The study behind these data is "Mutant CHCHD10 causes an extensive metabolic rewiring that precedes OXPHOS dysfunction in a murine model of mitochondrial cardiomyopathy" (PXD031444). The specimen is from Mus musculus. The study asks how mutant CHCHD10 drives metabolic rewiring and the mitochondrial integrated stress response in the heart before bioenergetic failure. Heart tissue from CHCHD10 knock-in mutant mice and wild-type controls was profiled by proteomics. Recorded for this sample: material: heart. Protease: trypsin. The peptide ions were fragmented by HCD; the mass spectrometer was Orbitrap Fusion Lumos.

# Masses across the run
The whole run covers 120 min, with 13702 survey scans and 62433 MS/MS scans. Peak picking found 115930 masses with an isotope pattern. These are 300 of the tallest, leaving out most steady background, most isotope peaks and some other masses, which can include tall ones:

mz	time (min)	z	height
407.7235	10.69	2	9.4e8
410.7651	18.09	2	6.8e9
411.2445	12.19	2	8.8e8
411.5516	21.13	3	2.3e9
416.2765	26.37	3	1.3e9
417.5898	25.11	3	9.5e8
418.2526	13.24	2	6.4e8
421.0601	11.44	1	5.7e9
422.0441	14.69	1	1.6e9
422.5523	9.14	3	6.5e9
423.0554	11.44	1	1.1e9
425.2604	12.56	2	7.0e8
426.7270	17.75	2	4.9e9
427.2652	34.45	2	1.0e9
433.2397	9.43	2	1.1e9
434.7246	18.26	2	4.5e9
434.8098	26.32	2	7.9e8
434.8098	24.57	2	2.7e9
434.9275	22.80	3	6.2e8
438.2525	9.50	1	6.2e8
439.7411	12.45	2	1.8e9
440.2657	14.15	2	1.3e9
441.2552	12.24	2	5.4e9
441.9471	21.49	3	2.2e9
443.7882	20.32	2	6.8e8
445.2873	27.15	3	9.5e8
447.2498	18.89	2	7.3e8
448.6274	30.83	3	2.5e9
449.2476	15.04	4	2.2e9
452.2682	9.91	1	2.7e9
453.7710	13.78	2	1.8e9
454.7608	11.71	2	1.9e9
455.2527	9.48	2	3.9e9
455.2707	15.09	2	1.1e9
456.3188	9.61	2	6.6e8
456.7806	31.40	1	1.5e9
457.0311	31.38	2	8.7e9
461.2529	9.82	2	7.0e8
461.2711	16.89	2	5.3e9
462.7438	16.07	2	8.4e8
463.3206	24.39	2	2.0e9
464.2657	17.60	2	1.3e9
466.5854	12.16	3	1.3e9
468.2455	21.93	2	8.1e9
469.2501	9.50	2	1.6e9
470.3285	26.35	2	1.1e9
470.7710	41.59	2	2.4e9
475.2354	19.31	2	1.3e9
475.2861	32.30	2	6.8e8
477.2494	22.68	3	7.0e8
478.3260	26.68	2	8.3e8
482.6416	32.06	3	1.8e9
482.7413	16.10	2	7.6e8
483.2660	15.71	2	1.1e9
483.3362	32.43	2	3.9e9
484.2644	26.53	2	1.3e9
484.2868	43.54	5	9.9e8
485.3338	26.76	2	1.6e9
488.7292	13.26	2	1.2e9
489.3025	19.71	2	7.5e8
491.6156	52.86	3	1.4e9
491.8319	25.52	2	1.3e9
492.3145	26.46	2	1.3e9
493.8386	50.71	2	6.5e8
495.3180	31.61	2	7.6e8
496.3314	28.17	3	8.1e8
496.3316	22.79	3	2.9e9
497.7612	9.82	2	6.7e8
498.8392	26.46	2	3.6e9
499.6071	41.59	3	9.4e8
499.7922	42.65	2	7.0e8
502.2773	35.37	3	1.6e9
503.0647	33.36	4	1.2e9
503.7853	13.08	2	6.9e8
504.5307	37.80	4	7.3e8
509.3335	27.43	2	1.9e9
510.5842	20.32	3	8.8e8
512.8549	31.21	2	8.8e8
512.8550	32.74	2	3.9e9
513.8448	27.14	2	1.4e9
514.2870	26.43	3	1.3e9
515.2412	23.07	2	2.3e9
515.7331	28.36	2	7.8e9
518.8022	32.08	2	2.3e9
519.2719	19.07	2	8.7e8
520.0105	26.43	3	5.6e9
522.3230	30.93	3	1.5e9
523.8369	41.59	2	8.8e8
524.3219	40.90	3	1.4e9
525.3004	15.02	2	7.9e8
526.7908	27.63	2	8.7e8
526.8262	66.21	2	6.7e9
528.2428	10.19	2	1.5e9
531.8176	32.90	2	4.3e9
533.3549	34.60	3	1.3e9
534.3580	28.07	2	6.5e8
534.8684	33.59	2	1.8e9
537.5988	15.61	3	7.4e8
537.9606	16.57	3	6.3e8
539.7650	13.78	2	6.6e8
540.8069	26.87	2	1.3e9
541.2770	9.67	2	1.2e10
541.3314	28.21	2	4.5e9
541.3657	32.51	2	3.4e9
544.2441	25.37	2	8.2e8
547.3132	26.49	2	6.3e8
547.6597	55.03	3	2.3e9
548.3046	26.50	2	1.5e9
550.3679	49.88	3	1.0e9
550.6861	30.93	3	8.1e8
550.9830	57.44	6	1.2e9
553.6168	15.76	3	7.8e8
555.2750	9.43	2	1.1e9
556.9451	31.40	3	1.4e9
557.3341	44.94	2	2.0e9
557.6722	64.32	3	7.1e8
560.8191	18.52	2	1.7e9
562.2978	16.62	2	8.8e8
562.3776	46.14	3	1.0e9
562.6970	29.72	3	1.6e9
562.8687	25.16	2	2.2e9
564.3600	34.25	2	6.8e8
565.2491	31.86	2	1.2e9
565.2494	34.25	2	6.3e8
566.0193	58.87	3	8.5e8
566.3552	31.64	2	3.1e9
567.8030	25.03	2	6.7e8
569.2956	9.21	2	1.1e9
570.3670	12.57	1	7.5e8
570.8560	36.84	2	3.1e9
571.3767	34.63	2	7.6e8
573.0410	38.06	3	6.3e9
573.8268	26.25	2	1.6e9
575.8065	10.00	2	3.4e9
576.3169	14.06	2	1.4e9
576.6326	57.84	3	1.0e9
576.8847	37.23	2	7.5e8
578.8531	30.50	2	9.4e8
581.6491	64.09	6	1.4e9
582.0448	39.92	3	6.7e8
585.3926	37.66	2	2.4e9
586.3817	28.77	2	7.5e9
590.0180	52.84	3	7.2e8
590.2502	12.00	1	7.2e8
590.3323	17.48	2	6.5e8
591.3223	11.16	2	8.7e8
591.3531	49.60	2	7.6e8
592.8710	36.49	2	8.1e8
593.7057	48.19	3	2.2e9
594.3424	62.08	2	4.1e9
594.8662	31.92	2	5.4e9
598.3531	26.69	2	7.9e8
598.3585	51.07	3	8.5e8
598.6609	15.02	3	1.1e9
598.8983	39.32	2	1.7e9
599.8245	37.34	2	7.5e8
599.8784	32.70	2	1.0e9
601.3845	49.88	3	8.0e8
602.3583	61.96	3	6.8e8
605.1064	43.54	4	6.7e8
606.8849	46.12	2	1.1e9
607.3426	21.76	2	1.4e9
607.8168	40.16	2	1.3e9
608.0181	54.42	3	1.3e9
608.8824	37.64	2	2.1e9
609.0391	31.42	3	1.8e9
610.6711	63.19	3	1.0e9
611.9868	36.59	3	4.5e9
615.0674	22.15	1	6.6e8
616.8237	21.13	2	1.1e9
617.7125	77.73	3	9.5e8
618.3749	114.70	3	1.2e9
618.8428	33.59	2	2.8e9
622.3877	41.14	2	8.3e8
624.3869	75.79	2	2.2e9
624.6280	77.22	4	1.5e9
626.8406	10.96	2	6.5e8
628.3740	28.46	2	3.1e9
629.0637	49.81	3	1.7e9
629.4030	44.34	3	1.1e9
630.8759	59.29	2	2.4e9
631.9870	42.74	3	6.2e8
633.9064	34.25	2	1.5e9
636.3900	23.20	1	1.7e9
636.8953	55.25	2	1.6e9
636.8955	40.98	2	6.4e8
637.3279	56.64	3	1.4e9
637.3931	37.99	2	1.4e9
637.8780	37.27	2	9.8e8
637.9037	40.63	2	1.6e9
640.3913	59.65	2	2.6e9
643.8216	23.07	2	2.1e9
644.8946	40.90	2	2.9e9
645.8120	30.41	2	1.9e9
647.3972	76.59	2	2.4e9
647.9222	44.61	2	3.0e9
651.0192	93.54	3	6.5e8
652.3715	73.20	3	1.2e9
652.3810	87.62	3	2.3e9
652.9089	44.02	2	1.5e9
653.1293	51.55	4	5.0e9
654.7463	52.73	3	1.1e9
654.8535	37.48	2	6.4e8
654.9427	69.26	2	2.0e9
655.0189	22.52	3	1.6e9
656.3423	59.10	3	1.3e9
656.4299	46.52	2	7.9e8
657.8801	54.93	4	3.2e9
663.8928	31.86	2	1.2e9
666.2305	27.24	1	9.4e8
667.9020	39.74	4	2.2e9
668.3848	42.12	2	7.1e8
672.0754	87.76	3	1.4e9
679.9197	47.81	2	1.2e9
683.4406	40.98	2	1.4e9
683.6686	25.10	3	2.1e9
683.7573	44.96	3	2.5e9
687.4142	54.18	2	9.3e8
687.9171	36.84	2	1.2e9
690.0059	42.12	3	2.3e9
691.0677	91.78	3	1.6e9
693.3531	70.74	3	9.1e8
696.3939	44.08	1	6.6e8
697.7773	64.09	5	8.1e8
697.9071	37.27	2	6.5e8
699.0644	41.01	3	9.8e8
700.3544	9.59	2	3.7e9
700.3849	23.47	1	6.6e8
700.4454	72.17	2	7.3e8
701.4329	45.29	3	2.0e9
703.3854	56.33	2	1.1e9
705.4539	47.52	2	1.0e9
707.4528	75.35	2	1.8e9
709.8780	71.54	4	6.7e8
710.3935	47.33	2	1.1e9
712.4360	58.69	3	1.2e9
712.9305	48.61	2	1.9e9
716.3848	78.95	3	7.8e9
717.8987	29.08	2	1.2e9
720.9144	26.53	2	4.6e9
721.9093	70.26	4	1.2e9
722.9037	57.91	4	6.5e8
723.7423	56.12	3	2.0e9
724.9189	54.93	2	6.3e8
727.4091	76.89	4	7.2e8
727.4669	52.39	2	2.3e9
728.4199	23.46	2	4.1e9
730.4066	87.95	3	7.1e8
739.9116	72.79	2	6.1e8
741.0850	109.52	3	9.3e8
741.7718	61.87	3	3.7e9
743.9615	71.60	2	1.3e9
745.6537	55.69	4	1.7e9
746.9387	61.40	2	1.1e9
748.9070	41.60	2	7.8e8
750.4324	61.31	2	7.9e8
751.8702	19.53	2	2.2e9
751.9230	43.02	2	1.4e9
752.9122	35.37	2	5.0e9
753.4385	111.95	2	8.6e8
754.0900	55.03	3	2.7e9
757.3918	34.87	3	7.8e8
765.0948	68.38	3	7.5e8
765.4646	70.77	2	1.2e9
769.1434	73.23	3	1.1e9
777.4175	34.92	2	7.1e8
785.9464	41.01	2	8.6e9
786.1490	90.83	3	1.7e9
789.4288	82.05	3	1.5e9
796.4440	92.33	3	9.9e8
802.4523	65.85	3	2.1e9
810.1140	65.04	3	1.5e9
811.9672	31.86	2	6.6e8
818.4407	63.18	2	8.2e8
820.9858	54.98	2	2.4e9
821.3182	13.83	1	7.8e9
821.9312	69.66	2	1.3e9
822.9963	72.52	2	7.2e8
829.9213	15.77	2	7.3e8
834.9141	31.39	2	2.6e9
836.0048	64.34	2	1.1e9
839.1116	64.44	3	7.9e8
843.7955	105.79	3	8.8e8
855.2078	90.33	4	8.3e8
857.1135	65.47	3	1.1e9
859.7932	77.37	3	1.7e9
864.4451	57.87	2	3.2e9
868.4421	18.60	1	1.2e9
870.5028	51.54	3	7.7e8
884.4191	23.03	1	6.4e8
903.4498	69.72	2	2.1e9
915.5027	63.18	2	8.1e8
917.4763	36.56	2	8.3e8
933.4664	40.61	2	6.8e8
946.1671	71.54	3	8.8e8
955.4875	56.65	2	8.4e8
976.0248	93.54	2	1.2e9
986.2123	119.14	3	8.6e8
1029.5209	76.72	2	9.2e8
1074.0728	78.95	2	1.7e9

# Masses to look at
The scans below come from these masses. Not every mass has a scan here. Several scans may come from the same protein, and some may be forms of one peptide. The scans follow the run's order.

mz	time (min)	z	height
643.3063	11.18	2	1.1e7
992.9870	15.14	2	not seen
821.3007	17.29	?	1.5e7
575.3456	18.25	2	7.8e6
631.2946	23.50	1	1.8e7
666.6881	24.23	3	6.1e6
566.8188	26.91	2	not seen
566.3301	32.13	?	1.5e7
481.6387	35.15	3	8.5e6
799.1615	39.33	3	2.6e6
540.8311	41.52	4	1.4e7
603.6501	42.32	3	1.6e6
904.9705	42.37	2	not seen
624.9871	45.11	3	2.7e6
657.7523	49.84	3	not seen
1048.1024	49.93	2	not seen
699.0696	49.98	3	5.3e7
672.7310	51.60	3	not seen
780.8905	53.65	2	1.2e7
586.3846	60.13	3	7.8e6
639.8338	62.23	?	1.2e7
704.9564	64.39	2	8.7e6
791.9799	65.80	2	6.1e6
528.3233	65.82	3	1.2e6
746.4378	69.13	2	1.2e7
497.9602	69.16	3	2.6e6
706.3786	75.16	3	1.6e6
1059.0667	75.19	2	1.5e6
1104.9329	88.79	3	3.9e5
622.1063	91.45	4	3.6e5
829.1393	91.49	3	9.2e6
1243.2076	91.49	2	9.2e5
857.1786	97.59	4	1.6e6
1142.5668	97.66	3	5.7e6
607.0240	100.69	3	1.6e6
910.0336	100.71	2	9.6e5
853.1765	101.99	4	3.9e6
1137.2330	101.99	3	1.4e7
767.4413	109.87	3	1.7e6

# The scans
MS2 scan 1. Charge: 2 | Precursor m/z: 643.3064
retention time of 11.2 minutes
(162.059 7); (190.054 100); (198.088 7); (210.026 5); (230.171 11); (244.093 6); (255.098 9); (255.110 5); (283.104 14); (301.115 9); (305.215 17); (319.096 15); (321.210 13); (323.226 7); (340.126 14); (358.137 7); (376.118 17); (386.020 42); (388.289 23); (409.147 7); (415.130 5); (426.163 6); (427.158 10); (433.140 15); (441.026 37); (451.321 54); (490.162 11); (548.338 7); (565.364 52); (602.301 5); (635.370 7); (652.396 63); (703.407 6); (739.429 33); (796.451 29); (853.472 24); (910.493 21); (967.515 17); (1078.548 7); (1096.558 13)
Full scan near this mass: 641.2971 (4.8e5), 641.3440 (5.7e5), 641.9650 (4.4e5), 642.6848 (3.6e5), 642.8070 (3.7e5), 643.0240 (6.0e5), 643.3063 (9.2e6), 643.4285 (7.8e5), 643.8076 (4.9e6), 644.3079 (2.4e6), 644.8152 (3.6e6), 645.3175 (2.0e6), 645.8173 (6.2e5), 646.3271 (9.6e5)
Shortlist:
#1 (+42.01)-M(+15.99)EGGGGSSNK(+304.21) (99%)
Peak assignments: 162.059 [a1], 190.054 [b1], 244.093 [EGG internal], 255.098 [b2-64], 301.115 [EGGG internal], 305.215 [cleaved tag], 319.096 [b2], 376.118 [b3], 415.130 [b4-18], 426.163 [b5-64], 433.140 [b4], 451.321 [y1], 490.162 [b5], 548.338 [y2-17], 565.364 [y2], 635.370 [y3-17], 652.396 [y3], 739.429 [y4], 796.451 [y5], 853.472 [y6], 910.493 [y7], 967.515 [y8], 1078.548 [y9-18], 1096.558 [y9]

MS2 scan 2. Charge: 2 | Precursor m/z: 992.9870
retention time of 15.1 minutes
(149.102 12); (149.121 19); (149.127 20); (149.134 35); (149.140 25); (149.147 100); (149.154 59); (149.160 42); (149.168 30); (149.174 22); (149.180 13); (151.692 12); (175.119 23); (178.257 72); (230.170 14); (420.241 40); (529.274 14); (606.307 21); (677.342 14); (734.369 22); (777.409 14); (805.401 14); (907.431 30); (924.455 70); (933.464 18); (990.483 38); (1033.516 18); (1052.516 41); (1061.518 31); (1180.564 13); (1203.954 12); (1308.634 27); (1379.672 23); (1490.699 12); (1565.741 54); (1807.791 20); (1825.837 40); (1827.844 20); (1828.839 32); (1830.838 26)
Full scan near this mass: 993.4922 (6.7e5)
Shortlist:
#1 (+304.21)-DAPEDTQYFLYYR (90%)
Peak assignments: 175.119 [y1], 420.241 [b1], 907.431 [y6-17], 924.455 [y6], 933.464 [b6], 1033.516 [a7], 1052.516 [y7], 1061.518 [b7], 1565.741 [y12]

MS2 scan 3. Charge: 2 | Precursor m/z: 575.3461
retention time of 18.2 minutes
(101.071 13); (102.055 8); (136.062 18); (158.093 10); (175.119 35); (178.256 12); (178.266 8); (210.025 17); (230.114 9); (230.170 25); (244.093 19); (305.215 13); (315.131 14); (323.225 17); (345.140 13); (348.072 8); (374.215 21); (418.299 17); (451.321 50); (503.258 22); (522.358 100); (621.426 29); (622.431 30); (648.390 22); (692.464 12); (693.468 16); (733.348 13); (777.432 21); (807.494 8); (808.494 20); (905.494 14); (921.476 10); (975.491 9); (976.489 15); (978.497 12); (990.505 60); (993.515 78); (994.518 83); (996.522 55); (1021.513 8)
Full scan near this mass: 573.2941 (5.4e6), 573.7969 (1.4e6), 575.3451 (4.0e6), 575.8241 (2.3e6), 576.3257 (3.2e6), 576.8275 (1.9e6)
Shortlist:
#1 LTQDAVAK(+304.21) (99%)
Peak assignments: 101.071 [imm(Q)], 305.215 [cleaved tag], 315.131 [QDA internal], 345.140 [TQD internal], 451.321 [y1], 522.358 [y2], 621.426 [y3], 692.464 [y4], 807.494 [y5]

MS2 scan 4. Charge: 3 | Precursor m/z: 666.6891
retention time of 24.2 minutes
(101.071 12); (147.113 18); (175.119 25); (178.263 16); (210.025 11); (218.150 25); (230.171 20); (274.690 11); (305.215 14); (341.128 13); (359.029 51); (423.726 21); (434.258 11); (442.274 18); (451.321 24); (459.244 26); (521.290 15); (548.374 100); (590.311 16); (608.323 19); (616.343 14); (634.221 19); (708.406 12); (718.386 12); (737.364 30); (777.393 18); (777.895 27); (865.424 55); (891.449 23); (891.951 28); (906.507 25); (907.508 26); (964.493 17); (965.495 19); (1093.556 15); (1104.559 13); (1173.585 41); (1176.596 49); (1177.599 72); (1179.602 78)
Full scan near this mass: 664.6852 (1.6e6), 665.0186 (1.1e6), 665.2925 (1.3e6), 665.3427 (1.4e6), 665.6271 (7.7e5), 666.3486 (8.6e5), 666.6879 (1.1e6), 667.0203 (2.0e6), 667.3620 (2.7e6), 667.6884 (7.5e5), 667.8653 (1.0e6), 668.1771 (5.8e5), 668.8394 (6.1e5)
Shortlist:
#1 (+304.21)-ESSEQVQPTC(+57.02)PK(+304.21) (99%)
Peak assignments: 101.071 [imm(Q)], 274.690 [y2^2+], 305.215 [cleaved tag], 434.258 [b1], 451.321 [y1], 521.290 [b2], 548.374 [y2], 590.311 [b3-18], 608.323 [b3], 708.406 [y3], 737.364 [b4], 865.424 [b5], 906.507 [y5], 907.508 [y5 isotope], 964.493 [b6], 965.495 [b6 isotope]

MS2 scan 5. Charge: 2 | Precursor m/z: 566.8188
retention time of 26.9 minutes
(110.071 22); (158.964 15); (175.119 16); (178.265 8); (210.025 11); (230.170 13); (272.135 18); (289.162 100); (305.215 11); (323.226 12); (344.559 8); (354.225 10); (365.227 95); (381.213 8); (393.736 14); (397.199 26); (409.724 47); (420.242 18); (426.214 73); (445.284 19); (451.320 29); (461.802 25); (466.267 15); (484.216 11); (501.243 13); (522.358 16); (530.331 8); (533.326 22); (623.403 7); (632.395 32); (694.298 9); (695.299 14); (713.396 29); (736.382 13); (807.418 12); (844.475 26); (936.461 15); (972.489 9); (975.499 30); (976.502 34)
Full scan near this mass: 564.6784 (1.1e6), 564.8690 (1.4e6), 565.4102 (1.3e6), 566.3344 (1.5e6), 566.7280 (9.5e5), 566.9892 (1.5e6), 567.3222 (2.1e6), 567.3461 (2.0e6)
Shortlist:
#1 (+304.21)-DLVPDNR (99%)
Peak assignments: 175.119 [y1], 272.135 [y2-17], 289.162 [y2], 305.215 [cleaved tag], 420.242 [b1], 484.216 [y4-17], 501.243 [y4], 533.326 [b2], 632.395 [b3], 713.396 [y6], 844.475 [b5]

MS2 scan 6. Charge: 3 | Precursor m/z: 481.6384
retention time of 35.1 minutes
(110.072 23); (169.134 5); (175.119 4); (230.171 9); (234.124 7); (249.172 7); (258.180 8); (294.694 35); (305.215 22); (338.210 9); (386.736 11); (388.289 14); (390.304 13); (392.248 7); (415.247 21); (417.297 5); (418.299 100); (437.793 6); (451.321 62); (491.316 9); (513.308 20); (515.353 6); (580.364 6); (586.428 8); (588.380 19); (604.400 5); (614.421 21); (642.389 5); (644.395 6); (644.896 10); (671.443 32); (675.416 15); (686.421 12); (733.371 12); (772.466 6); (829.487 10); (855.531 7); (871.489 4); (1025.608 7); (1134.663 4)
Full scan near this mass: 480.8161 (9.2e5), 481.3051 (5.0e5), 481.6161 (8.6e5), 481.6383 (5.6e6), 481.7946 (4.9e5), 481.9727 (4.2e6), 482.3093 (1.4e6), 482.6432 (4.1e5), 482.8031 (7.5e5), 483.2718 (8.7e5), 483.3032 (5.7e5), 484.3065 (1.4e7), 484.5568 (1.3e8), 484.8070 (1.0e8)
Shortlist:
#1 (+304.21)-LPVGPSHK(+304.21) (99%)
Peak assignments: 110.072 [imm(H)], 294.694 [y2^2+], 305.215 [cleaved tag], 338.210 [y3^2+], 386.736 [y4^2+], 390.304 [a1], 415.247 [y5^2+], 418.299 [b1], 451.321 [y1], 513.308 [y7^2+], 515.353 [b2], 586.428 [a3], 588.380 [y2], 614.421 [b3], 671.443 [b4], 675.416 [y3], 772.466 [y4], 829.487 [y5], 855.531 [b6], 1025.608 [y7]

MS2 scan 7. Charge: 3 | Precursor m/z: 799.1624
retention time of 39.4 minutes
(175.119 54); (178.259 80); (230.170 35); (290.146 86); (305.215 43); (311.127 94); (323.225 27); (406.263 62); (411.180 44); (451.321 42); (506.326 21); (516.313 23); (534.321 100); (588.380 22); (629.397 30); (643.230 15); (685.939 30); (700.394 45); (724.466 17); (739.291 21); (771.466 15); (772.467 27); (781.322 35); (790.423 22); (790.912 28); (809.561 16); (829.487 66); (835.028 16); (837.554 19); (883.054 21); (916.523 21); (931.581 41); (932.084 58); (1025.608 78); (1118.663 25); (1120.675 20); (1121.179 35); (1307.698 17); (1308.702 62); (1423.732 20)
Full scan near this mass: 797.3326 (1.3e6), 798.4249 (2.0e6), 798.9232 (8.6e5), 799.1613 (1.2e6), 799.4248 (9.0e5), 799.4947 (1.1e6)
Against scan 6, the neutral mass is about 952.57 Da heavier. The peaks in common include that scan's y1, y2, y4, y5 and y7.
Shortlist:
#1 (+304.21)-TQPPPK(+304.21)LPVGPSHK(+304.21) (99%)
Peak assignments: 305.215 [cleaved tag], 406.263 [b1], 451.321 [y1], 506.326 [a2], 516.313 [b2-18], 534.321 [b2], 588.380 [y2], 629.397 [b6^2+], 685.939 [b7^2+], 724.466 [PPPK(+304.21) internal], 772.467 [y4], 829.487 [y5], 837.554 [PPPK(+304.21)L internal], 883.054 [y11^2+], 931.581 [y12^2+], 932.084 [y12^2+ isotope], 1025.608 [y7], 1120.675 [y8-18]

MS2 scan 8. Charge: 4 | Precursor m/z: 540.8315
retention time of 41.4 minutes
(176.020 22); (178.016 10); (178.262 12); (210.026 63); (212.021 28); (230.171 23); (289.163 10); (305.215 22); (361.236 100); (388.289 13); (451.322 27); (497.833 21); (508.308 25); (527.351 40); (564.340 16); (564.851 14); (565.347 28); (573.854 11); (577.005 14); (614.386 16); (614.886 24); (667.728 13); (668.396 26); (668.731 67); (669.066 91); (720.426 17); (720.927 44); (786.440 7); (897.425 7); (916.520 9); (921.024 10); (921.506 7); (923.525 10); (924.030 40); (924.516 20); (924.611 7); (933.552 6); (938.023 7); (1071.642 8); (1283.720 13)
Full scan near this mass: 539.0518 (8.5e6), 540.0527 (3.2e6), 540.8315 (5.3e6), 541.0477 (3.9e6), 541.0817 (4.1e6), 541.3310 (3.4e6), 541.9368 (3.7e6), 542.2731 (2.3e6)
Shortlist:
#1 (+304.21)-YK(+304.21)DLVPDNRK(+304.21) (99%)
Peak assignments: 305.215 [cleaved tag], 361.236 [y3^2+], 451.322 [y1], 508.308 [b3^2+], 564.851 [b4^2+], 614.386 [b5^2+], 720.426 [b7^2+], 916.520 [y5-17], 933.552 [y5]

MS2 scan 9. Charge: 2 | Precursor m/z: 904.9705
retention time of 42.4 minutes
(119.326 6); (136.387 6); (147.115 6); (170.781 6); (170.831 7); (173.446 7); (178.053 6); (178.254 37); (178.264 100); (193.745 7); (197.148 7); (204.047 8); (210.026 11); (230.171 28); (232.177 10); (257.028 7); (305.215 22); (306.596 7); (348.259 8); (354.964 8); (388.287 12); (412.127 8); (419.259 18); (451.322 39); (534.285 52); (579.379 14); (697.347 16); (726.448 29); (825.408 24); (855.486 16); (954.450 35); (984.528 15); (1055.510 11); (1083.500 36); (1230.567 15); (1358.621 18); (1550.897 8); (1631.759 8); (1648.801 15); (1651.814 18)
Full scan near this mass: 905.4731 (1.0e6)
Shortlist:
#1 (+304.21)-NDYQEEFQK(+304.21) (99%)
Peak assignments: 305.215 [cleaved tag], 419.259 [b1], 451.322 [y1], 534.285 [b2], 579.379 [y2], 697.347 [b3], 726.448 [y3], 825.408 [b4], 855.486 [y4], 954.450 [b5], 984.528 [y5], 1083.500 [b6], 1230.567 [b7], 1358.621 [b8]

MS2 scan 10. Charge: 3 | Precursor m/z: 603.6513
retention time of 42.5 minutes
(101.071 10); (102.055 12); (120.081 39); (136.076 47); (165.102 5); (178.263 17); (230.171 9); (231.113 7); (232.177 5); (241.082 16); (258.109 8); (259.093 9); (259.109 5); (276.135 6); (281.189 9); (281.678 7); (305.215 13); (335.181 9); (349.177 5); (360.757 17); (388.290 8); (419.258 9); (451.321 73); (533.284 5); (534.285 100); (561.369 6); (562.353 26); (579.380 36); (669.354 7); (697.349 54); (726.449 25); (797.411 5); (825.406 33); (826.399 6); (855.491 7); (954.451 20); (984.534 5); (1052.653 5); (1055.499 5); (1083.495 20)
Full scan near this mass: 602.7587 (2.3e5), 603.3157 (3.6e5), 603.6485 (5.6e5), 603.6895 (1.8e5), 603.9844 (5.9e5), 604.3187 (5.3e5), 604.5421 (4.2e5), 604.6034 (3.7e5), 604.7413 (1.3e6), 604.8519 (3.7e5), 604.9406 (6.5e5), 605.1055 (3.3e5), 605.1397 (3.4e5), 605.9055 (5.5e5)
The same neutral mass as scan 9, in a different charge state and at about the same time. Recurring here: scan 9's b4, b5, b6, y1, y2, y3, y4 and y5.
Shortlist:
#1 (+304.21)-NDYQEEFQK(+304.21) (99%)
Peak assignments: 101.071 [imm(Q)], 102.055 [imm(E)], 120.081 [imm(F)], 136.076 [imm(Y)], 241.082 [EE-18 internal], 258.109 [QE internal], 259.093 [EE internal], 276.135 [FQ internal], 281.678 [y2-17^2+], 305.215 [cleaved tag], 419.258 [b1], 451.321 [y1], 534.285 [b2], 561.369 [y2-18], 562.353 [y2-17], 579.380 [y2], 669.354 [a3], 697.349 [b3], 726.449 [y3], 797.411 [a4], 825.406 [b4], 855.491 [y4], 954.451 [b5], 984.534 [y5], 1055.499 [a6], 1083.495 [b6]

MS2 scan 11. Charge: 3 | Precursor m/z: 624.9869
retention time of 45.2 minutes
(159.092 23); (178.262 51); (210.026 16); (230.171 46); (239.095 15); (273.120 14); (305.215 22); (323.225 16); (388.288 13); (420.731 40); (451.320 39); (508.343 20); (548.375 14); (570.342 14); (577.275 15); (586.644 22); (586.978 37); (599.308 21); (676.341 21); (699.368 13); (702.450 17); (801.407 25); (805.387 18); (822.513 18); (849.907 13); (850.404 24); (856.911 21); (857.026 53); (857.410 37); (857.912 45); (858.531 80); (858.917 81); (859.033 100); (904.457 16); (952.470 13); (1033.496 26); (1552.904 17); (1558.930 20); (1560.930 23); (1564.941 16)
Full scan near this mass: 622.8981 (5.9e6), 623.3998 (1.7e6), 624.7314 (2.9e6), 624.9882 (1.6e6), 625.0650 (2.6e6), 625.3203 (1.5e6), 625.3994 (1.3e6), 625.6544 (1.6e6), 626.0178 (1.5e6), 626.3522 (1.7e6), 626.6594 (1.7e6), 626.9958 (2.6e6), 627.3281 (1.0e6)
Shortlist:
#1 (+304.21)-YRTDEVEVTWRD (99%)
Peak assignments: 159.092 [imm(W)], 273.120 [y2-17], 305.215 [cleaved tag], 420.731 [b4^2+], 577.275 [y4], 599.308 [b7^2+], 676.341 [y5], 699.368 [b9^2+], 805.387 [y6], 904.457 [y7], 952.470 [b5-17], 1033.496 [y8]

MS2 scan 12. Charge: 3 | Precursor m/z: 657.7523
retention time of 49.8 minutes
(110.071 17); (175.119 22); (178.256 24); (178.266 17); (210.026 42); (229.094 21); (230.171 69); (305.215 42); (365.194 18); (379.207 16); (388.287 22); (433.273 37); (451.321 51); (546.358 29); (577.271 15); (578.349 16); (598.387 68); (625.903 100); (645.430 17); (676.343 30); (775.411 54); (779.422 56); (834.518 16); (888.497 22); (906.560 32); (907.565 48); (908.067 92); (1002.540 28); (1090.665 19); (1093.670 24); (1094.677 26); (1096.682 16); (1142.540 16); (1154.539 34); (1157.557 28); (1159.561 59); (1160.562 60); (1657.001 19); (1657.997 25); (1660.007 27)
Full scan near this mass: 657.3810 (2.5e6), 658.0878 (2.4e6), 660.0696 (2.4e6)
Shortlist:
#1 (+304.21)-QIVSNLEK(+304.21)K(+304.21) (25%)
#2 (+304.21)-QLVSNLEK(+304.21)K(+304.21) (25%)
Leucine and isoleucine cannot be told apart here.
Peak assignments (top candidate): 305.215 [cleaved tag], 433.273 [b1], 451.321 [y1], 546.358 [b2], 645.430 [b3]

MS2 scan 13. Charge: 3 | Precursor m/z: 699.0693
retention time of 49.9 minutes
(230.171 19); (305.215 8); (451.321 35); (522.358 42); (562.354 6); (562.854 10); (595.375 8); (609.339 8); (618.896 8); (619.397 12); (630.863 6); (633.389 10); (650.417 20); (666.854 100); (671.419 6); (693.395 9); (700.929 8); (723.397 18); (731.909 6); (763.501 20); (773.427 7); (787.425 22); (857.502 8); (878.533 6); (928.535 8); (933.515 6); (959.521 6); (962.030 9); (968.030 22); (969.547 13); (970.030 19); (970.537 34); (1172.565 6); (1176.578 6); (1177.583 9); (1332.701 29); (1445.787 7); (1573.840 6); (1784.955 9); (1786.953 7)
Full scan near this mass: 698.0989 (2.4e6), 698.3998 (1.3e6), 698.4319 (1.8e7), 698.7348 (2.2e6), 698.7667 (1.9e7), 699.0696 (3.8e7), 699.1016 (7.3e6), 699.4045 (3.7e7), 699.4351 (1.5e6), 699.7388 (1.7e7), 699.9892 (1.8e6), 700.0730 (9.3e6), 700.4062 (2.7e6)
Shortlist:
#1 (+304.21)-LRNWASGQDLQAK(+304.21) (90%)
Peak assignments: 305.215 [cleaved tag], 451.321 [y1], 522.358 [y2], 609.339 [b8^2+], 633.389 [y3-17], 650.417 [y3], 666.854 [b9^2+], 671.419 [b3-17], 693.395 [parent-17^3+], 723.397 [b10^2+], 763.501 [y4], 787.425 [b11^2+], 857.502 [b4-17], 878.533 [y5], 928.535 [b5-17], 1332.701 [b9], 1445.787 [b10], 1573.840 [b11]

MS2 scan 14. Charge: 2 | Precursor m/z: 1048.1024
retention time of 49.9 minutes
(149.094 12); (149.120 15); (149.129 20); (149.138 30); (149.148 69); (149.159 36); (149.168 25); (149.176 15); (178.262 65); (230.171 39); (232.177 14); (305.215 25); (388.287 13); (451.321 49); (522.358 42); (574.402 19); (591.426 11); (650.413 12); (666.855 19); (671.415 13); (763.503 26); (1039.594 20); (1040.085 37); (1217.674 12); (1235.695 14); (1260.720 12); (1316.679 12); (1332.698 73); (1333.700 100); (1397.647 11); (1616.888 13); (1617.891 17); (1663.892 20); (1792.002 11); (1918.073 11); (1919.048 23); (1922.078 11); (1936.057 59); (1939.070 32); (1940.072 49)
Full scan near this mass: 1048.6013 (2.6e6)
Same neutral mass as scan 13, in a different charge state and at about the same time. Recurring here: scan 13's b9, b9^2+, y1, y2, y3 and y4.
Shortlist:
#1 (+304.21)-LRNWASGQDLQAK(+304.21) (99%)
Peak assignments: 305.215 [cleaved tag], 451.321 [y1], 522.358 [y2], 574.402 [b2], 650.413 [y3], 666.855 [b9^2+], 671.415 [b3-17], 763.503 [y4], 1039.594 [parent-17^2+], 1217.674 [b8], 1332.698 [b9], 1333.700 [b9 isotope]

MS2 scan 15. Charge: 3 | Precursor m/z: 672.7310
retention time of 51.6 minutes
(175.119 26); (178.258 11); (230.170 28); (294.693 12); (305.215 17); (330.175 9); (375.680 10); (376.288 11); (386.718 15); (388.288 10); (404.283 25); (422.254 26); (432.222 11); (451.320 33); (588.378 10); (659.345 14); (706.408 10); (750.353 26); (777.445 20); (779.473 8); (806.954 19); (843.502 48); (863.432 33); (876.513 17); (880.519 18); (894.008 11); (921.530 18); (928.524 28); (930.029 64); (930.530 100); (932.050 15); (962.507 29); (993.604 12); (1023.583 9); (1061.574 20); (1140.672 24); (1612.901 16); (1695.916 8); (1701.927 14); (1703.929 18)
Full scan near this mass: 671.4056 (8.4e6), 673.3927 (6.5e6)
Shortlist:
#1 (+304.21)-VSGGTAVFITGK(+304.21)DR (99%)
Peak assignments: 175.119 [y1], 305.215 [cleaved tag], 376.288 [a1], 404.283 [b1], 706.408 [b5], 777.445 [b6], 779.473 [y4], 806.954 [y13^2+], 876.513 [b7], 880.519 [y5], 921.530 [b13^2+], 993.604 [y6], 1023.583 [b8], 1140.672 [y7], 1612.901 [y13]

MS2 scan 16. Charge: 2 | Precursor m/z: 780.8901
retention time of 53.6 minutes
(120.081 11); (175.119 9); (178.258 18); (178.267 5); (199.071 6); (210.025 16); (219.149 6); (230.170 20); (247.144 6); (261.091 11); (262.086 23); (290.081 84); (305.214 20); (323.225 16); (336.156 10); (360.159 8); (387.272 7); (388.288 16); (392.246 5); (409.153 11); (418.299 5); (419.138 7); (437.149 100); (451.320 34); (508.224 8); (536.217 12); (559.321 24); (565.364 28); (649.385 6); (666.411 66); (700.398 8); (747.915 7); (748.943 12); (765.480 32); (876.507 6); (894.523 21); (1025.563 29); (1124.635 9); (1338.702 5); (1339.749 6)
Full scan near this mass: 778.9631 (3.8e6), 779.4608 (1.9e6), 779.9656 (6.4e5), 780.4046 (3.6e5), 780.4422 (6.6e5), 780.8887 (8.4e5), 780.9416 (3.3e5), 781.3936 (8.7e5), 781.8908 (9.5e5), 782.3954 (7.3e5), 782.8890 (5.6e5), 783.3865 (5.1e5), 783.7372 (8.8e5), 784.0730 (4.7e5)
Shortlist:
#1 C(+57.02)EFVMEVTNK(+304.21) (99%)
Peak assignments: 120.081 [imm(F)], 219.149 [FV-28 internal], 247.144 [FV internal], 261.091 [ME internal], 262.086 [a2], 290.081 [b2], 305.214 [cleaved tag], 360.159 [VME internal], 409.153 [a3], 419.138 [b3-18], 437.149 [b3], 451.320 [y1], 508.224 [a4], 536.217 [b4], 565.364 [y2], 649.385 [y3-17], 666.411 [y3], 765.480 [y4], 876.507 [y5-18], 894.523 [y5], 1025.563 [y6], 1124.635 [y7]

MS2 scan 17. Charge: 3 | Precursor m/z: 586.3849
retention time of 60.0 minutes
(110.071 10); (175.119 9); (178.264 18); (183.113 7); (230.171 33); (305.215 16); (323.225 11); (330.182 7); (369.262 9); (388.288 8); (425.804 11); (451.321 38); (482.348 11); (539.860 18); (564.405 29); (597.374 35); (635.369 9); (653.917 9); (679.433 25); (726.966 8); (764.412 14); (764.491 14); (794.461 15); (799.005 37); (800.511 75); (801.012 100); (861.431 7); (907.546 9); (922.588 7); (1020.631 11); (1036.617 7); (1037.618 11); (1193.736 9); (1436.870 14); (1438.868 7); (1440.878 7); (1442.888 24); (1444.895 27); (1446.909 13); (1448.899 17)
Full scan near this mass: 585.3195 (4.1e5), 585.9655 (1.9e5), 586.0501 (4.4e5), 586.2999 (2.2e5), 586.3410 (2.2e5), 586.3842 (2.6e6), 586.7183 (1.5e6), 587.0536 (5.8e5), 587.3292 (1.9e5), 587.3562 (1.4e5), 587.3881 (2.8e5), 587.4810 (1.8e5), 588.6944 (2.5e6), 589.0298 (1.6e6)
Shortlist:
#1 (+304.21)-K(+304.21)LLDDIK(+304.21) (99%)
Peak assignments: 305.215 [cleaved tag], 369.262 [b1^2+], 425.804 [b2^2+], 451.321 [y1], 482.348 [b3^2+], 539.860 [b4^2+], 564.405 [y2], 597.374 [b5^2+], 653.917 [b6^2+], 679.433 [y3], 794.461 [y4], 907.546 [y5], 1020.631 [y6], 1193.736 [b5]

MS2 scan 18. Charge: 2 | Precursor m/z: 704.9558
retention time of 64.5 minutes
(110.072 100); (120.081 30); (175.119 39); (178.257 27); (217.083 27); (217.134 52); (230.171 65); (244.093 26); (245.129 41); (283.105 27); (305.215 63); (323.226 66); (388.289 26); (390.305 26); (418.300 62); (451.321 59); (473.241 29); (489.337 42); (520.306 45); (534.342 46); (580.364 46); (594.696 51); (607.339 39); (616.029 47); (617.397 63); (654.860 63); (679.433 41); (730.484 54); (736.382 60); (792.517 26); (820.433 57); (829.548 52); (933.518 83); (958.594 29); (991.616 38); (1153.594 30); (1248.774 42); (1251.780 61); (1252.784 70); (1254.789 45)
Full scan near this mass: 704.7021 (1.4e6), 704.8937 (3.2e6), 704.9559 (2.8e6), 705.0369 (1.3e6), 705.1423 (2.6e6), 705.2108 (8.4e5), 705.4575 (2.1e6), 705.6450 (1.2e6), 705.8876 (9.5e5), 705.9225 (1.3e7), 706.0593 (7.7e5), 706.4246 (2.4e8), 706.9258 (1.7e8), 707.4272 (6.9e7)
Shortlist:
#1 (+304.21)-LAQLVEK(+304.21) (99%)
Peak assignments: 305.215 [cleaved tag], 390.305 [a1], 418.300 [b1], 451.321 [y1], 489.337 [b2], 580.364 [y2], 617.397 [b3], 679.433 [y3], 730.484 [b4], 792.517 [y4], 829.548 [b5], 958.594 [b6], 991.616 [y6]

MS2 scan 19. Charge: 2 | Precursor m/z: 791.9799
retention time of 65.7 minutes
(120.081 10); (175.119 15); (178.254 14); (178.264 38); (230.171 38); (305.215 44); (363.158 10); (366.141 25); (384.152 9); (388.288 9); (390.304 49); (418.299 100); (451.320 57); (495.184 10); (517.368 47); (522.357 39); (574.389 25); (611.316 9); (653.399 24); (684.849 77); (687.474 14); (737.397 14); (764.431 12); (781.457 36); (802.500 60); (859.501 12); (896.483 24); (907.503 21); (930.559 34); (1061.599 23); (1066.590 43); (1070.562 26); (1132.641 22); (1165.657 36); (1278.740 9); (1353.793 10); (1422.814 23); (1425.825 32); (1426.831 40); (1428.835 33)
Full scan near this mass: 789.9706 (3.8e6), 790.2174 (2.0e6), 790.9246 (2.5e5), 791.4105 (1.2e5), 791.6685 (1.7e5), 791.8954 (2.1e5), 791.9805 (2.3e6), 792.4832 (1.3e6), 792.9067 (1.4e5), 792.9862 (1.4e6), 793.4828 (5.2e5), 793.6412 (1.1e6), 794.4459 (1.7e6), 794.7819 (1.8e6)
Shortlist:
#1 (+304.21)-IVGLDQMAK(+304.21) (99%)
Peak assignments: 305.215 [cleaved tag], 390.304 [a1], 418.299 [b1], 451.320 [y1], 517.368 [b2], 522.357 [y2], 574.389 [b3], 653.399 [y3], 687.474 [b4], 764.431 [y4-17], 781.457 [y4], 802.500 [b5], 896.483 [y5], 930.559 [b6], 1061.599 [b7], 1066.590 [y7], 1132.641 [b8], 1165.657 [y8]

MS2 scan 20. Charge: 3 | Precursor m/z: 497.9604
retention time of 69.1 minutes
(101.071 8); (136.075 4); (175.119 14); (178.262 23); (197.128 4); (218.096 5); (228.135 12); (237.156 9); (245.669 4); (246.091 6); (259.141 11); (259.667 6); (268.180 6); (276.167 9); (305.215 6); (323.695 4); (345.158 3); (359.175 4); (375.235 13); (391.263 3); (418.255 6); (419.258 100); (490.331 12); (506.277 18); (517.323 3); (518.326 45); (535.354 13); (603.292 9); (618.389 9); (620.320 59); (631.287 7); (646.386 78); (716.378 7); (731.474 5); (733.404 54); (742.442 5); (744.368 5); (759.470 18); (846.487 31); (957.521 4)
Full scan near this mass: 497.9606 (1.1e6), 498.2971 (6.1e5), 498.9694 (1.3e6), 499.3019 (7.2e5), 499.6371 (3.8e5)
Shortlist:
#1 (+304.21)-NVQILNMVTR (99%)
Peak assignments: 101.071 [imm(Q)], 175.119 [y1], 218.096 [NM-28 internal], 228.135 [VQ internal], 246.091 [NM internal], 259.141 [y2-17], 276.167 [y2], 305.215 [cleaved tag], 345.158 [NMV internal], 359.175 [LNM internal], 375.235 [y3], 391.263 [a1], 419.258 [b1], 490.331 [a2], 506.277 [y4], 518.326 [b2], 603.292 [y5-17], 618.389 [a3], 620.320 [y5], 646.386 [b3], 716.378 [y6-17], 731.474 [a4], 733.404 [y6], 742.442 [b4-17], 759.470 [b4], 846.487 [y7], 957.521 [y8-17]

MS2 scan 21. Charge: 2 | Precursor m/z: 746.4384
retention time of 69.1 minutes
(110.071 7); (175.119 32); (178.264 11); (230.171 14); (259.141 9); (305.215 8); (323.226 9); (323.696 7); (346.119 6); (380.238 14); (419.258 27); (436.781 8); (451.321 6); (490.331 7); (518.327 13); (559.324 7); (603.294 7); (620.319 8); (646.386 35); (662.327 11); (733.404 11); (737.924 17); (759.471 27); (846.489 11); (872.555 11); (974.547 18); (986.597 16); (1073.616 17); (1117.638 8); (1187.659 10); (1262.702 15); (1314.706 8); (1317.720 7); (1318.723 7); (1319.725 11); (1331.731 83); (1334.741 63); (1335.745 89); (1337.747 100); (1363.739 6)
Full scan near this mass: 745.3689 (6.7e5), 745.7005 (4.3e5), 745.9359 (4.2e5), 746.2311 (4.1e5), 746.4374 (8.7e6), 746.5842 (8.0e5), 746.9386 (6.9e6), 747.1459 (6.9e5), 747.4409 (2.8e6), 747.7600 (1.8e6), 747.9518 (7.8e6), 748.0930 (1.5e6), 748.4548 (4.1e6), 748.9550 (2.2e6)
Same neutral mass as scan 20, in a different charge state and at about the same time. Recurring here: scan 20's b1, b2, b3, b4, y1, y5, y6 and y7.
Shortlist:
#1 (+304.21)-NVQILNMVTR (99%)
Peak assignments: 175.119 [y1], 259.141 [y2-17], 305.215 [cleaved tag], 419.258 [b1], 490.331 [a2], 518.327 [b2], 603.294 [y5-17], 620.319 [y5], 646.386 [b3], 733.404 [y6], 737.924 [parent-17^2+], 759.471 [b4], 846.489 [y7], 872.555 [b5], 974.547 [y8], 986.597 [b6], 1073.616 [y9], 1117.638 [b7]

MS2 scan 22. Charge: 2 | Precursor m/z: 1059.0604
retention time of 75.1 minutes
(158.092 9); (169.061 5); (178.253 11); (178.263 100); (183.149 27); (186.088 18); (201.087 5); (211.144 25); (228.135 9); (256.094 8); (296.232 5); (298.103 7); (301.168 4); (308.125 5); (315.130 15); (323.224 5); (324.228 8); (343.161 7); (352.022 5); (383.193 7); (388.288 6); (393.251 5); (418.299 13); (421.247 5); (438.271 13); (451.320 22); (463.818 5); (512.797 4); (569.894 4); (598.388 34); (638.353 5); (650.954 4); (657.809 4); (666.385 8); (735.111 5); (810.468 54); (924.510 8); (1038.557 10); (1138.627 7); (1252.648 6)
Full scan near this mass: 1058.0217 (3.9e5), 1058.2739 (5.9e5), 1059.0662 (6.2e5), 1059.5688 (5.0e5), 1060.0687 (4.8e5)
Shortlist:
#1 NAEPLINLDVNNPDFK(+304.21) (99%)
Peak assignments: 158.092 [a2], 169.061 [b2-17], 186.088 [b2], 298.103 [b3-17], 315.130 [b3], 324.228 [PLI internal], 343.161 [NLD internal], 438.271 [PLIN internal], 451.320 [y1], 598.388 [y2], 638.353 [b6], 666.385 [PLINLD internal], 810.468 [y4], 924.510 [y5], 1038.557 [y6], 1252.648 [y8]

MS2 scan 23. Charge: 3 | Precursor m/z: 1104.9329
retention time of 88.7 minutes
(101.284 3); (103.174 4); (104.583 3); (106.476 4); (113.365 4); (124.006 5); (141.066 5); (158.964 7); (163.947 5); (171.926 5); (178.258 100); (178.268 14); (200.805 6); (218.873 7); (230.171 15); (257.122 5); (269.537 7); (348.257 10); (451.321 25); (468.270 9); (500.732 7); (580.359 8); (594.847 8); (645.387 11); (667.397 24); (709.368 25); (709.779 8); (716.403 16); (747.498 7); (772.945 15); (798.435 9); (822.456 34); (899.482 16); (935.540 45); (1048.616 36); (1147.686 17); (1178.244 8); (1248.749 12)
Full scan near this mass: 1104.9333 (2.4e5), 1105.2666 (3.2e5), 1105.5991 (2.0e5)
Shortlist:
#1 (+304.21)-TTSDLLLVM(+15.99)SNLYSLNAGSLTMSEK(+304.21) (90%)
Peak assignments: 451.321 [y1], 580.359 [y2], 667.397 [y3], 709.368 [b4], 798.435 [y4], 822.456 [b5], 899.482 [y5], 935.540 [b6], 1048.616 [b7], 1147.686 [b8]

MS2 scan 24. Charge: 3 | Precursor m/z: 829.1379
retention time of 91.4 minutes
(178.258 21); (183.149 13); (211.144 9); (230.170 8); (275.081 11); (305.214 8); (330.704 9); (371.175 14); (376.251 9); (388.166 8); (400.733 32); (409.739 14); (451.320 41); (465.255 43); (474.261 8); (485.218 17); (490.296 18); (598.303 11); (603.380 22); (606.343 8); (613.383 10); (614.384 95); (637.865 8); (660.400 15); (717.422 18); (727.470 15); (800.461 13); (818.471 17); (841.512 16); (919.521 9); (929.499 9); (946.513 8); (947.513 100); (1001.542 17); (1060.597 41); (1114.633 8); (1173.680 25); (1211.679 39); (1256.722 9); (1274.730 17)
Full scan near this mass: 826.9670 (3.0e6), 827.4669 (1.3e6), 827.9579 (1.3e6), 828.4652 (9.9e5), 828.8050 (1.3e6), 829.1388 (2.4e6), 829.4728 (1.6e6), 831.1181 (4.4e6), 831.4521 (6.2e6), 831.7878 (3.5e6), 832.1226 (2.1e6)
Shortlist:
#1 (+304.21)-ANLGGTEILTPLC(+57.02)NIYK(+304.21) (99%)
Peak assignments: 183.149 [PL-28 internal], 211.144 [PL internal], 275.081 [C(+57.02)N internal], 305.214 [cleaved tag], 371.175 [PLC(+57.02) internal], 376.251 [b1], 388.166 [LC(+57.02)N internal], 451.320 [y1], 485.218 [PLC(+57.02)N internal], 490.296 [b2], 598.303 [PLC(+57.02)NI internal], 603.380 [b3], 606.343 [y7^2+], 614.384 [y2], 660.400 [b4], 717.422 [b5], 727.470 [y3], 800.461 [b6-18], 818.471 [b6], 841.512 [y4], 919.521 [a7], 929.499 [b7-18], 947.513 [b7], 1001.542 [y5], 1060.597 [b8], 1114.633 [y6], 1173.680 [b9], 1211.679 [y7], 1256.722 [b10-18], 1274.730 [b10]

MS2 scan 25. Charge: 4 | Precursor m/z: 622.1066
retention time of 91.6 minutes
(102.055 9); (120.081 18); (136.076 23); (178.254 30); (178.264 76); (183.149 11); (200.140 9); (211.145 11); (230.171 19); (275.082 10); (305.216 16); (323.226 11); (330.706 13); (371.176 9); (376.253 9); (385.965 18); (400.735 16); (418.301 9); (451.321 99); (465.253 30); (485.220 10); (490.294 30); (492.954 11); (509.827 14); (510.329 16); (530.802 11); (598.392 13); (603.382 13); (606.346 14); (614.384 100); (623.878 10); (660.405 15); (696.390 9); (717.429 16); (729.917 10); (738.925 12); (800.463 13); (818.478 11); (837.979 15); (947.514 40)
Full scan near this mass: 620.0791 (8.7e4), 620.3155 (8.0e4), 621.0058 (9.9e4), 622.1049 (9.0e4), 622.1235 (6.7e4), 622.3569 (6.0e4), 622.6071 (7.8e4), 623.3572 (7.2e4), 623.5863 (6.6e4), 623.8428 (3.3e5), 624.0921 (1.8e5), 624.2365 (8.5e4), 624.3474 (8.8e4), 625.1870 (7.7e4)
Same neutral mass as scan 24, in a different charge state and at about the same time. Shared peaks include that scan's b3, b4, b5, b6, b7, y1, y2 and y7^2+.
Shortlist:
#1 (+304.21)-ANLGGTEILTPLC(+57.02)NIYK(+304.21) (99%)
Peak assignments: 102.055 [imm(E)], 136.076 [imm(Y)], 183.149 [PL-28 internal], 211.145 [PL internal], 275.082 [C(+57.02)N internal], 305.216 [cleaved tag], 371.176 [PLC(+57.02) internal], 376.253 [b1], 451.321 [y1], 485.220 [PLC(+57.02)N internal], 490.294 [b2], 603.382 [b3], 606.346 [y7^2+], 614.384 [y2], 660.405 [b4], 717.429 [b5], 800.463 [b6-18], 818.478 [b6], 947.514 [b7]

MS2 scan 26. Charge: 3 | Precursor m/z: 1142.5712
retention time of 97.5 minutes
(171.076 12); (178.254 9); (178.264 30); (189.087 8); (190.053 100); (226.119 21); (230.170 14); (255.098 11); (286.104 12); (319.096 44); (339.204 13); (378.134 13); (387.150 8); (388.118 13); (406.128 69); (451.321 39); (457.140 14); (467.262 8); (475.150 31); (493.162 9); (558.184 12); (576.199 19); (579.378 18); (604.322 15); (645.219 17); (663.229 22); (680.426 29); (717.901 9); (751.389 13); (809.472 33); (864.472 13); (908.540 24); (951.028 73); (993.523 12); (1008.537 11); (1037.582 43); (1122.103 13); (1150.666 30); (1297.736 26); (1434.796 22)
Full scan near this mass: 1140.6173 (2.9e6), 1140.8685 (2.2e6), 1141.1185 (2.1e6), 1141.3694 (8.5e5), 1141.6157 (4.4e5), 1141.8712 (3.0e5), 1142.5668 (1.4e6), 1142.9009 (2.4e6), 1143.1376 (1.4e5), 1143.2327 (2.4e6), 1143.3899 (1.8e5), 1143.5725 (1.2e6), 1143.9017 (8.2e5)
Shortlist:
#1 (+42.01)-M(+15.99)ESSTSSSGSALGAVDPQLQHFIEVETQK(+304.21) (90%)
Peak assignments: 171.076 [ST-18 internal], 189.087 [ST internal], 190.053 [b1], 226.119 [PQ internal], 255.098 [b2-64], 319.096 [b2], 339.204 [PQL internal], 378.134 [a3], 388.118 [b3-18], 406.128 [b3], 451.321 [y1], 467.262 [PQLQ internal], 475.150 [b4-18], 493.162 [b4], 576.199 [b5-18], 579.378 [y2], 604.322 [PQLQH internal], 663.229 [b6-18], 680.426 [y3], 717.901 [y9^2+], 751.389 [PQLQHF internal], 809.472 [y4], 908.540 [y5], 951.028 [y13^2+], 1008.537 [y14^2+], 1037.582 [y6], 1122.103 [y17^2+], 1150.666 [y7], 1297.736 [y8], 1434.796 [y9]

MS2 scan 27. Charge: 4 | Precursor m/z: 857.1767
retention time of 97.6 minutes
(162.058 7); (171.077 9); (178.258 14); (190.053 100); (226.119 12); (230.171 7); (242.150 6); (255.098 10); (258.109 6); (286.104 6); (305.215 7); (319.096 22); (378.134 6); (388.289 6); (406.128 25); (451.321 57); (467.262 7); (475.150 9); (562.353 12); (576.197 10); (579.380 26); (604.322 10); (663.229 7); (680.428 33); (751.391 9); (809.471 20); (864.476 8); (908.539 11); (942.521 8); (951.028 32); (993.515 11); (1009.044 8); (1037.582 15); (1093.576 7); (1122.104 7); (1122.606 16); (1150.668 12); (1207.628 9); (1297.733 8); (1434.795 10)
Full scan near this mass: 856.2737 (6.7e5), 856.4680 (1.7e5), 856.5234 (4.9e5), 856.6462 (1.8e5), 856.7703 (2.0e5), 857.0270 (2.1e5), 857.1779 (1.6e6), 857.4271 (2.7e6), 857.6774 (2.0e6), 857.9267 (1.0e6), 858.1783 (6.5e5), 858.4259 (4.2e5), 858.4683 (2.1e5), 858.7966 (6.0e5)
Same neutral mass as scan 26, in a different charge state and at about the same time. Shared peaks include scan 26's y4, y5, y6, y7, y8, y9, y13^2+ and y17^2+.
Shortlist:
#1 (+42.01)-M(+15.99)ESSTSSSGSALGAVDPQLQHFIEVETQK(+304.21) (99%)
Peak assignments: 162.058 [a1], 190.053 [b1], 226.119 [PQ internal], 242.150 [QL internal], 255.098 [b2-64], 305.215 [cleaved tag], 319.096 [b2], 378.134 [a3], 406.128 [b3], 451.321 [y1], 467.262 [PQLQ internal], 475.150 [b4-18], 562.353 [y2-17], 576.197 [b5-18], 579.380 [y2], 604.322 [PQLQH internal], 663.229 [b6-18], 680.428 [y3], 751.391 [PQLQHF internal], 809.471 [y4], 908.539 [y5], 942.521 [y13-17^2+], 951.028 [y13^2+], 1037.582 [y6], 1122.104 [y17^2+], 1122.606 [y17^2+ isotope], 1150.668 [y7], 1297.733 [y8], 1434.795 [y9]

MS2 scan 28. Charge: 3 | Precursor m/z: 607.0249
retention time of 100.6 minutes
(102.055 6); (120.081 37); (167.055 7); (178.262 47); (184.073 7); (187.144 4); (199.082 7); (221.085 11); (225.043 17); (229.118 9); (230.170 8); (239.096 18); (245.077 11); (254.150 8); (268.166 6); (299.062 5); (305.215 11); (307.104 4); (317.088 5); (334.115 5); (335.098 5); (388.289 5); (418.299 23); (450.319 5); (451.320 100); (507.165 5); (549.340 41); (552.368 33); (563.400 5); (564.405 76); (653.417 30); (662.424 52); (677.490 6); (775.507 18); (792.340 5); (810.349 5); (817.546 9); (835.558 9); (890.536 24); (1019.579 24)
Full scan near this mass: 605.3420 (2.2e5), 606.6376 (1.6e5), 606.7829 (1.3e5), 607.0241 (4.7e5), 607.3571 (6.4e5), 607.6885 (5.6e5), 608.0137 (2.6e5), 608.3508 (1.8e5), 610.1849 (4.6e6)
Shortlist:
#1 (+304.21)-IMLLDEFTTK(+304.21) (99%)
Peak assignments: 102.055 [imm(E)], 120.081 [imm(F)], 229.118 [LD internal], 245.077 [DE internal], 305.215 [cleaved tag], 418.299 [b1], 451.320 [y1], 549.340 [b2], 552.368 [y2], 653.417 [y3], 662.424 [b3], 775.507 [b4], 890.536 [b5], 1019.579 [b6]

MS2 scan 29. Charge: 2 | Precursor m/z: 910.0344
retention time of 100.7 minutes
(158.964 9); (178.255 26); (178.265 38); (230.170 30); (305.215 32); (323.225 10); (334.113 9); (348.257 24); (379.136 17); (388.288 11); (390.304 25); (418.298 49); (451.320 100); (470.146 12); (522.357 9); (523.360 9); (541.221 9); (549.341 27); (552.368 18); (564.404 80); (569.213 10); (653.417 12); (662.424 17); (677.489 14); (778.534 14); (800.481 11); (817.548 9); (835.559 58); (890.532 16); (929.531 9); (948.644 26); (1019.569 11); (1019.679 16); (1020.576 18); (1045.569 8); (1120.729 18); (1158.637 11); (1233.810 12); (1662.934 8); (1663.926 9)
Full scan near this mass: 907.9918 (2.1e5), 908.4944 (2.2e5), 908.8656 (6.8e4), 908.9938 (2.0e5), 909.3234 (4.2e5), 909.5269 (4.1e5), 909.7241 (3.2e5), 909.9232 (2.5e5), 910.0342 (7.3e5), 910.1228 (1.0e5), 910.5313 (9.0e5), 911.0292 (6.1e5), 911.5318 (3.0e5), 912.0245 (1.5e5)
The same neutral mass as scan 28, in a different charge state and at about the same time. Shared peaks include that scan's b1, b2, b3, b5, b6, y1, y2 and y3.
Shortlist:
#1 (+304.21)-IMLLDEFTTK(+304.21) (99%)
Peak assignments: 305.215 [cleaved tag], 390.304 [a1], 418.298 [b1], 451.320 [y1], 549.341 [b2], 552.368 [y2], 653.417 [y3], 662.424 [b3], 800.481 [y4], 890.532 [b5], 929.531 [y5], 1019.569 [b6]

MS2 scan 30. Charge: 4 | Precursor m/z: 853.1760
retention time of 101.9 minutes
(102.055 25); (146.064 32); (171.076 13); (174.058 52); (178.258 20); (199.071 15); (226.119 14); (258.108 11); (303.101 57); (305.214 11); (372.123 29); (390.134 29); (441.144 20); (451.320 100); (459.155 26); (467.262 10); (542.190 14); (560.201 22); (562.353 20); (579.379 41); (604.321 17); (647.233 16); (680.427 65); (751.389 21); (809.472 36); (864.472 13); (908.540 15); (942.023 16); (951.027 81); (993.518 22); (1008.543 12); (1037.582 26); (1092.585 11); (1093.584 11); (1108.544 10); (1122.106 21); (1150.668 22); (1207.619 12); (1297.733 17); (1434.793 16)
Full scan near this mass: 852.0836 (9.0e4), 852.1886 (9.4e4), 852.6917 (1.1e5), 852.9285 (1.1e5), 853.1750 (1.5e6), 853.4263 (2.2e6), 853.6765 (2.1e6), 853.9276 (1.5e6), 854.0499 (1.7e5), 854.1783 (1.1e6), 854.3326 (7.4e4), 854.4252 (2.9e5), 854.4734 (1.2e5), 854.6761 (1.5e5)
Against scan 27, the neutral mass is about 16.00 Da lighter. Recurring here: scan 27's y4, y5, y6, y7, y8, y9, y13^2+ and y17^2+. Moved by the same mass: that scan's b2 to 303.101, b3 to 390.134.
Shortlist:
#1 (+42.01)-MESSTSSSGSALGAVDPQLQHFIEVETQK(+304.21) (99%)
Peak assignments: 102.055 [imm(E)], 146.064 [a1], 174.058 [b1], 226.119 [PQ internal], 303.101 [b2], 305.214 [cleaved tag], 372.123 [b3-18], 390.134 [b3], 451.320 [y1], 459.155 [b4-18], 467.262 [PQLQ internal], 560.201 [b5-18], 562.353 [y2-17], 579.379 [y2], 604.321 [PQLQH internal], 647.233 [b6-18], 680.427 [y3], 751.389 [PQLQHF internal], 809.472 [y4], 908.540 [y5], 942.023 [y13-18^2+], 951.027 [y13^2+], 1008.543 [y14^2+], 1037.582 [y6], 1093.584 [y16^2+], 1122.106 [y17^2+], 1150.668 [y7], 1297.733 [y8], 1434.793 [y9]

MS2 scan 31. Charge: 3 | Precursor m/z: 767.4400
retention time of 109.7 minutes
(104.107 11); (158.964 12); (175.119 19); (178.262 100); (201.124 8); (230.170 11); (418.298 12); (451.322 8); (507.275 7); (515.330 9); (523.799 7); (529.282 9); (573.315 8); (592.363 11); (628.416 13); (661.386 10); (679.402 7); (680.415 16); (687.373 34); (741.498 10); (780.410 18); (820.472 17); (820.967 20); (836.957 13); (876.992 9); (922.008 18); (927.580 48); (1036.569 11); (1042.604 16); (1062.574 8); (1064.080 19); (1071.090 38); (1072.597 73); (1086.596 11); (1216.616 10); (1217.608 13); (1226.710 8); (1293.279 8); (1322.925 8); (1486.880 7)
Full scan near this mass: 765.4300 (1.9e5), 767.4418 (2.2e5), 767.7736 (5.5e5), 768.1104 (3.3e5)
Shortlist:
#1 (+304.21)-IQDRQEAIDWLLGLAVR (99%)
Peak assignments: 175.119 [y1], 418.298 [b1], 515.330 [y5], 529.282 [b6-17^2+], 573.315 [b7^2+], 628.416 [y6], 661.386 [b3], 687.373 [b9^2+], 741.498 [y7], 780.410 [b10^2+], 820.472 [y14^2+], 820.967 [y14^2+ isotope], 836.957 [b11^2+], 922.008 [b13^2+], 927.580 [y8], 1042.604 [y9], 1226.710 [y11]

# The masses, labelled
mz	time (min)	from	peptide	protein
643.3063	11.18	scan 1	(+42.01)-M(+15.99)EGGGGSSNK(+304.21)	Timm23
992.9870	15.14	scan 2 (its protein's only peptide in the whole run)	(+304.21)-DAPEDTQYFLYYR	Il5ra (rests on one peptide)
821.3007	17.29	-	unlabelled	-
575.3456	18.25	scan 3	LTQDAVAK(+304.21)	RTRAF
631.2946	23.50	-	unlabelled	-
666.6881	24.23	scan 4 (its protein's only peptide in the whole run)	(+304.21)-ESSEQVQPTC(+57.02)PK(+304.21)	Tspan2 (rests on one peptide)
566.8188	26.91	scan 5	(+304.21)-DLVPDNR	RTRAF
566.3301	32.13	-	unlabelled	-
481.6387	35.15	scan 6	(+304.21)-LPVGPSHK(+304.21)	Ndufa7
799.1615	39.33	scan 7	(+304.21)-TQPPPK(+304.21)LPVGPSHK(+304.21)	Ndufa7
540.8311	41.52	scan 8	(+304.21)-YK(+304.21)DLVPDNRK(+304.21)	RTRAF
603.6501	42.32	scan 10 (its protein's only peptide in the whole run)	(+304.21)-NDYQEEFQK(+304.21)	Rnpep (rests on one peptide)
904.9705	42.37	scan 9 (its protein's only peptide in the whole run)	(+304.21)-NDYQEEFQK(+304.21)	Rnpep (rests on one peptide)
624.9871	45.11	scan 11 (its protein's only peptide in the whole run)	(+304.21)-YRTDEVEVTWRD	Osgep (rests on one peptide)
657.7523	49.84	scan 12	(+304.21)-QIVSNLEK(+304.21)K(+304.21) (only a guess)	Myh11 (or a close relative), if the peptide is right
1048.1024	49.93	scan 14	(+304.21)-LRNWASGQDLQAK(+304.21)	Ndufa7
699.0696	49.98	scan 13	(+304.21)-LRNWASGQDLQAK(+304.21)	Ndufa7
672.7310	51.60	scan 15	(+304.21)-VSGGTAVFITGK(+304.21)DR	Vwa5a
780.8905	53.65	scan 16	C(+57.02)EFVMEVTNK(+304.21)	Ugp2
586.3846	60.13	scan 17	(+304.21)-K(+304.21)LLDDIK(+304.21)	Stxbp3
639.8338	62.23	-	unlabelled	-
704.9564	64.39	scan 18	(+304.21)-LAQLVEK(+304.21)	Stxbp3
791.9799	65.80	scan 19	(+304.21)-IVGLDQMAK(+304.21)	Myh11
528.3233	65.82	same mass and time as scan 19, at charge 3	(+304.21)-IVGLDQMAK(+304.21)	Myh11
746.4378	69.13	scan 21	(+304.21)-NVQILNMVTR	Timm23
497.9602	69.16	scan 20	(+304.21)-NVQILNMVTR	Timm23
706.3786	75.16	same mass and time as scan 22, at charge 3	NAEPLINLDVNNPDFK(+304.21)	RTRAF
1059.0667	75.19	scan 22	NAEPLINLDVNNPDFK(+304.21)	RTRAF
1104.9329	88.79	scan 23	(+304.21)-TTSDLLLVM(+15.99)SNLYSLNAGSLTMSEK(+304.21)	Ugp2
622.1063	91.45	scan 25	(+304.21)-ANLGGTEILTPLC(+57.02)NIYK(+304.21)	Vwa5a
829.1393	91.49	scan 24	(+304.21)-ANLGGTEILTPLC(+57.02)NIYK(+304.21)	Vwa5a
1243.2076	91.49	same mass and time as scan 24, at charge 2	(+304.21)-ANLGGTEILTPLC(+57.02)NIYK(+304.21)	Vwa5a
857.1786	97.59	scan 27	(+42.01)-M(+15.99)ESSTSSSGSALGAVDPQLQHFIEVETQK(+304.21)	Timm8a1
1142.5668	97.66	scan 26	(+42.01)-M(+15.99)ESSTSSSGSALGAVDPQLQHFIEVETQK(+304.21)	Timm8a1
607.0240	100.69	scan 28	(+304.21)-IMLLDEFTTK(+304.21)	Stxbp3
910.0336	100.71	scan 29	(+304.21)-IMLLDEFTTK(+304.21)	Stxbp3
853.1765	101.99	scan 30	(+42.01)-MESSTSSSGSALGAVDPQLQHFIEVETQK(+304.21)	Timm8a1
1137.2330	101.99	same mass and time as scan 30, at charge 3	(+42.01)-MESSTSSSGSALGAVDPQLQHFIEVETQK(+304.21)	Timm8a1
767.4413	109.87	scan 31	(+304.21)-IQDRQEAIDWLLGLAVR	RTRAF

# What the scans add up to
- Scans 1, 20 and 21: 2 peptides of Mitochondrial import inner membrane translocase subunit TIM23 (Timm23, Q9CXU4). These scans cover residues 1-10 and 113-122 of its 209 residues.
- Scans 3, 5, 8, 22 and 31: 5 peptides of RNA transcription, translation and transport factor protein (RTRAF, Q9CQE8). These scans cover residues 73-89, 99-108, 116-131 and 164-171 of its 244 residues.
- Scans 6, 7, 13 and 14: 3 peptides of NADH dehydrogenase [ubiquinone] 1 alpha subcomplex subunit 7 (Ndufa7, Q9Z1P6). These scans cover residues 11-23 and 35-48 of its 113 residues.
- Scans 15, 24 and 25: 2 peptides of von Willebrand factor A domain-containing protein 5A (Vwa5a, Q99KC8). These scans cover residues 362-378 and 436-449 of its 793 residues.
- Scans 16 and 23: 2 peptides of UTP--glucose-1-phosphate uridylyltransferase (Ugp2, Q91ZJ5). These scans cover residues 276-285 and 397-421 of its 508 residues.
- Scans 17, 18, 28 and 29: 3 peptides of Syntaxin-binding protein 3 (Stxbp3, Q60770). These scans cover residues 34-43, 207-213 and 572-578 of its 592 residues.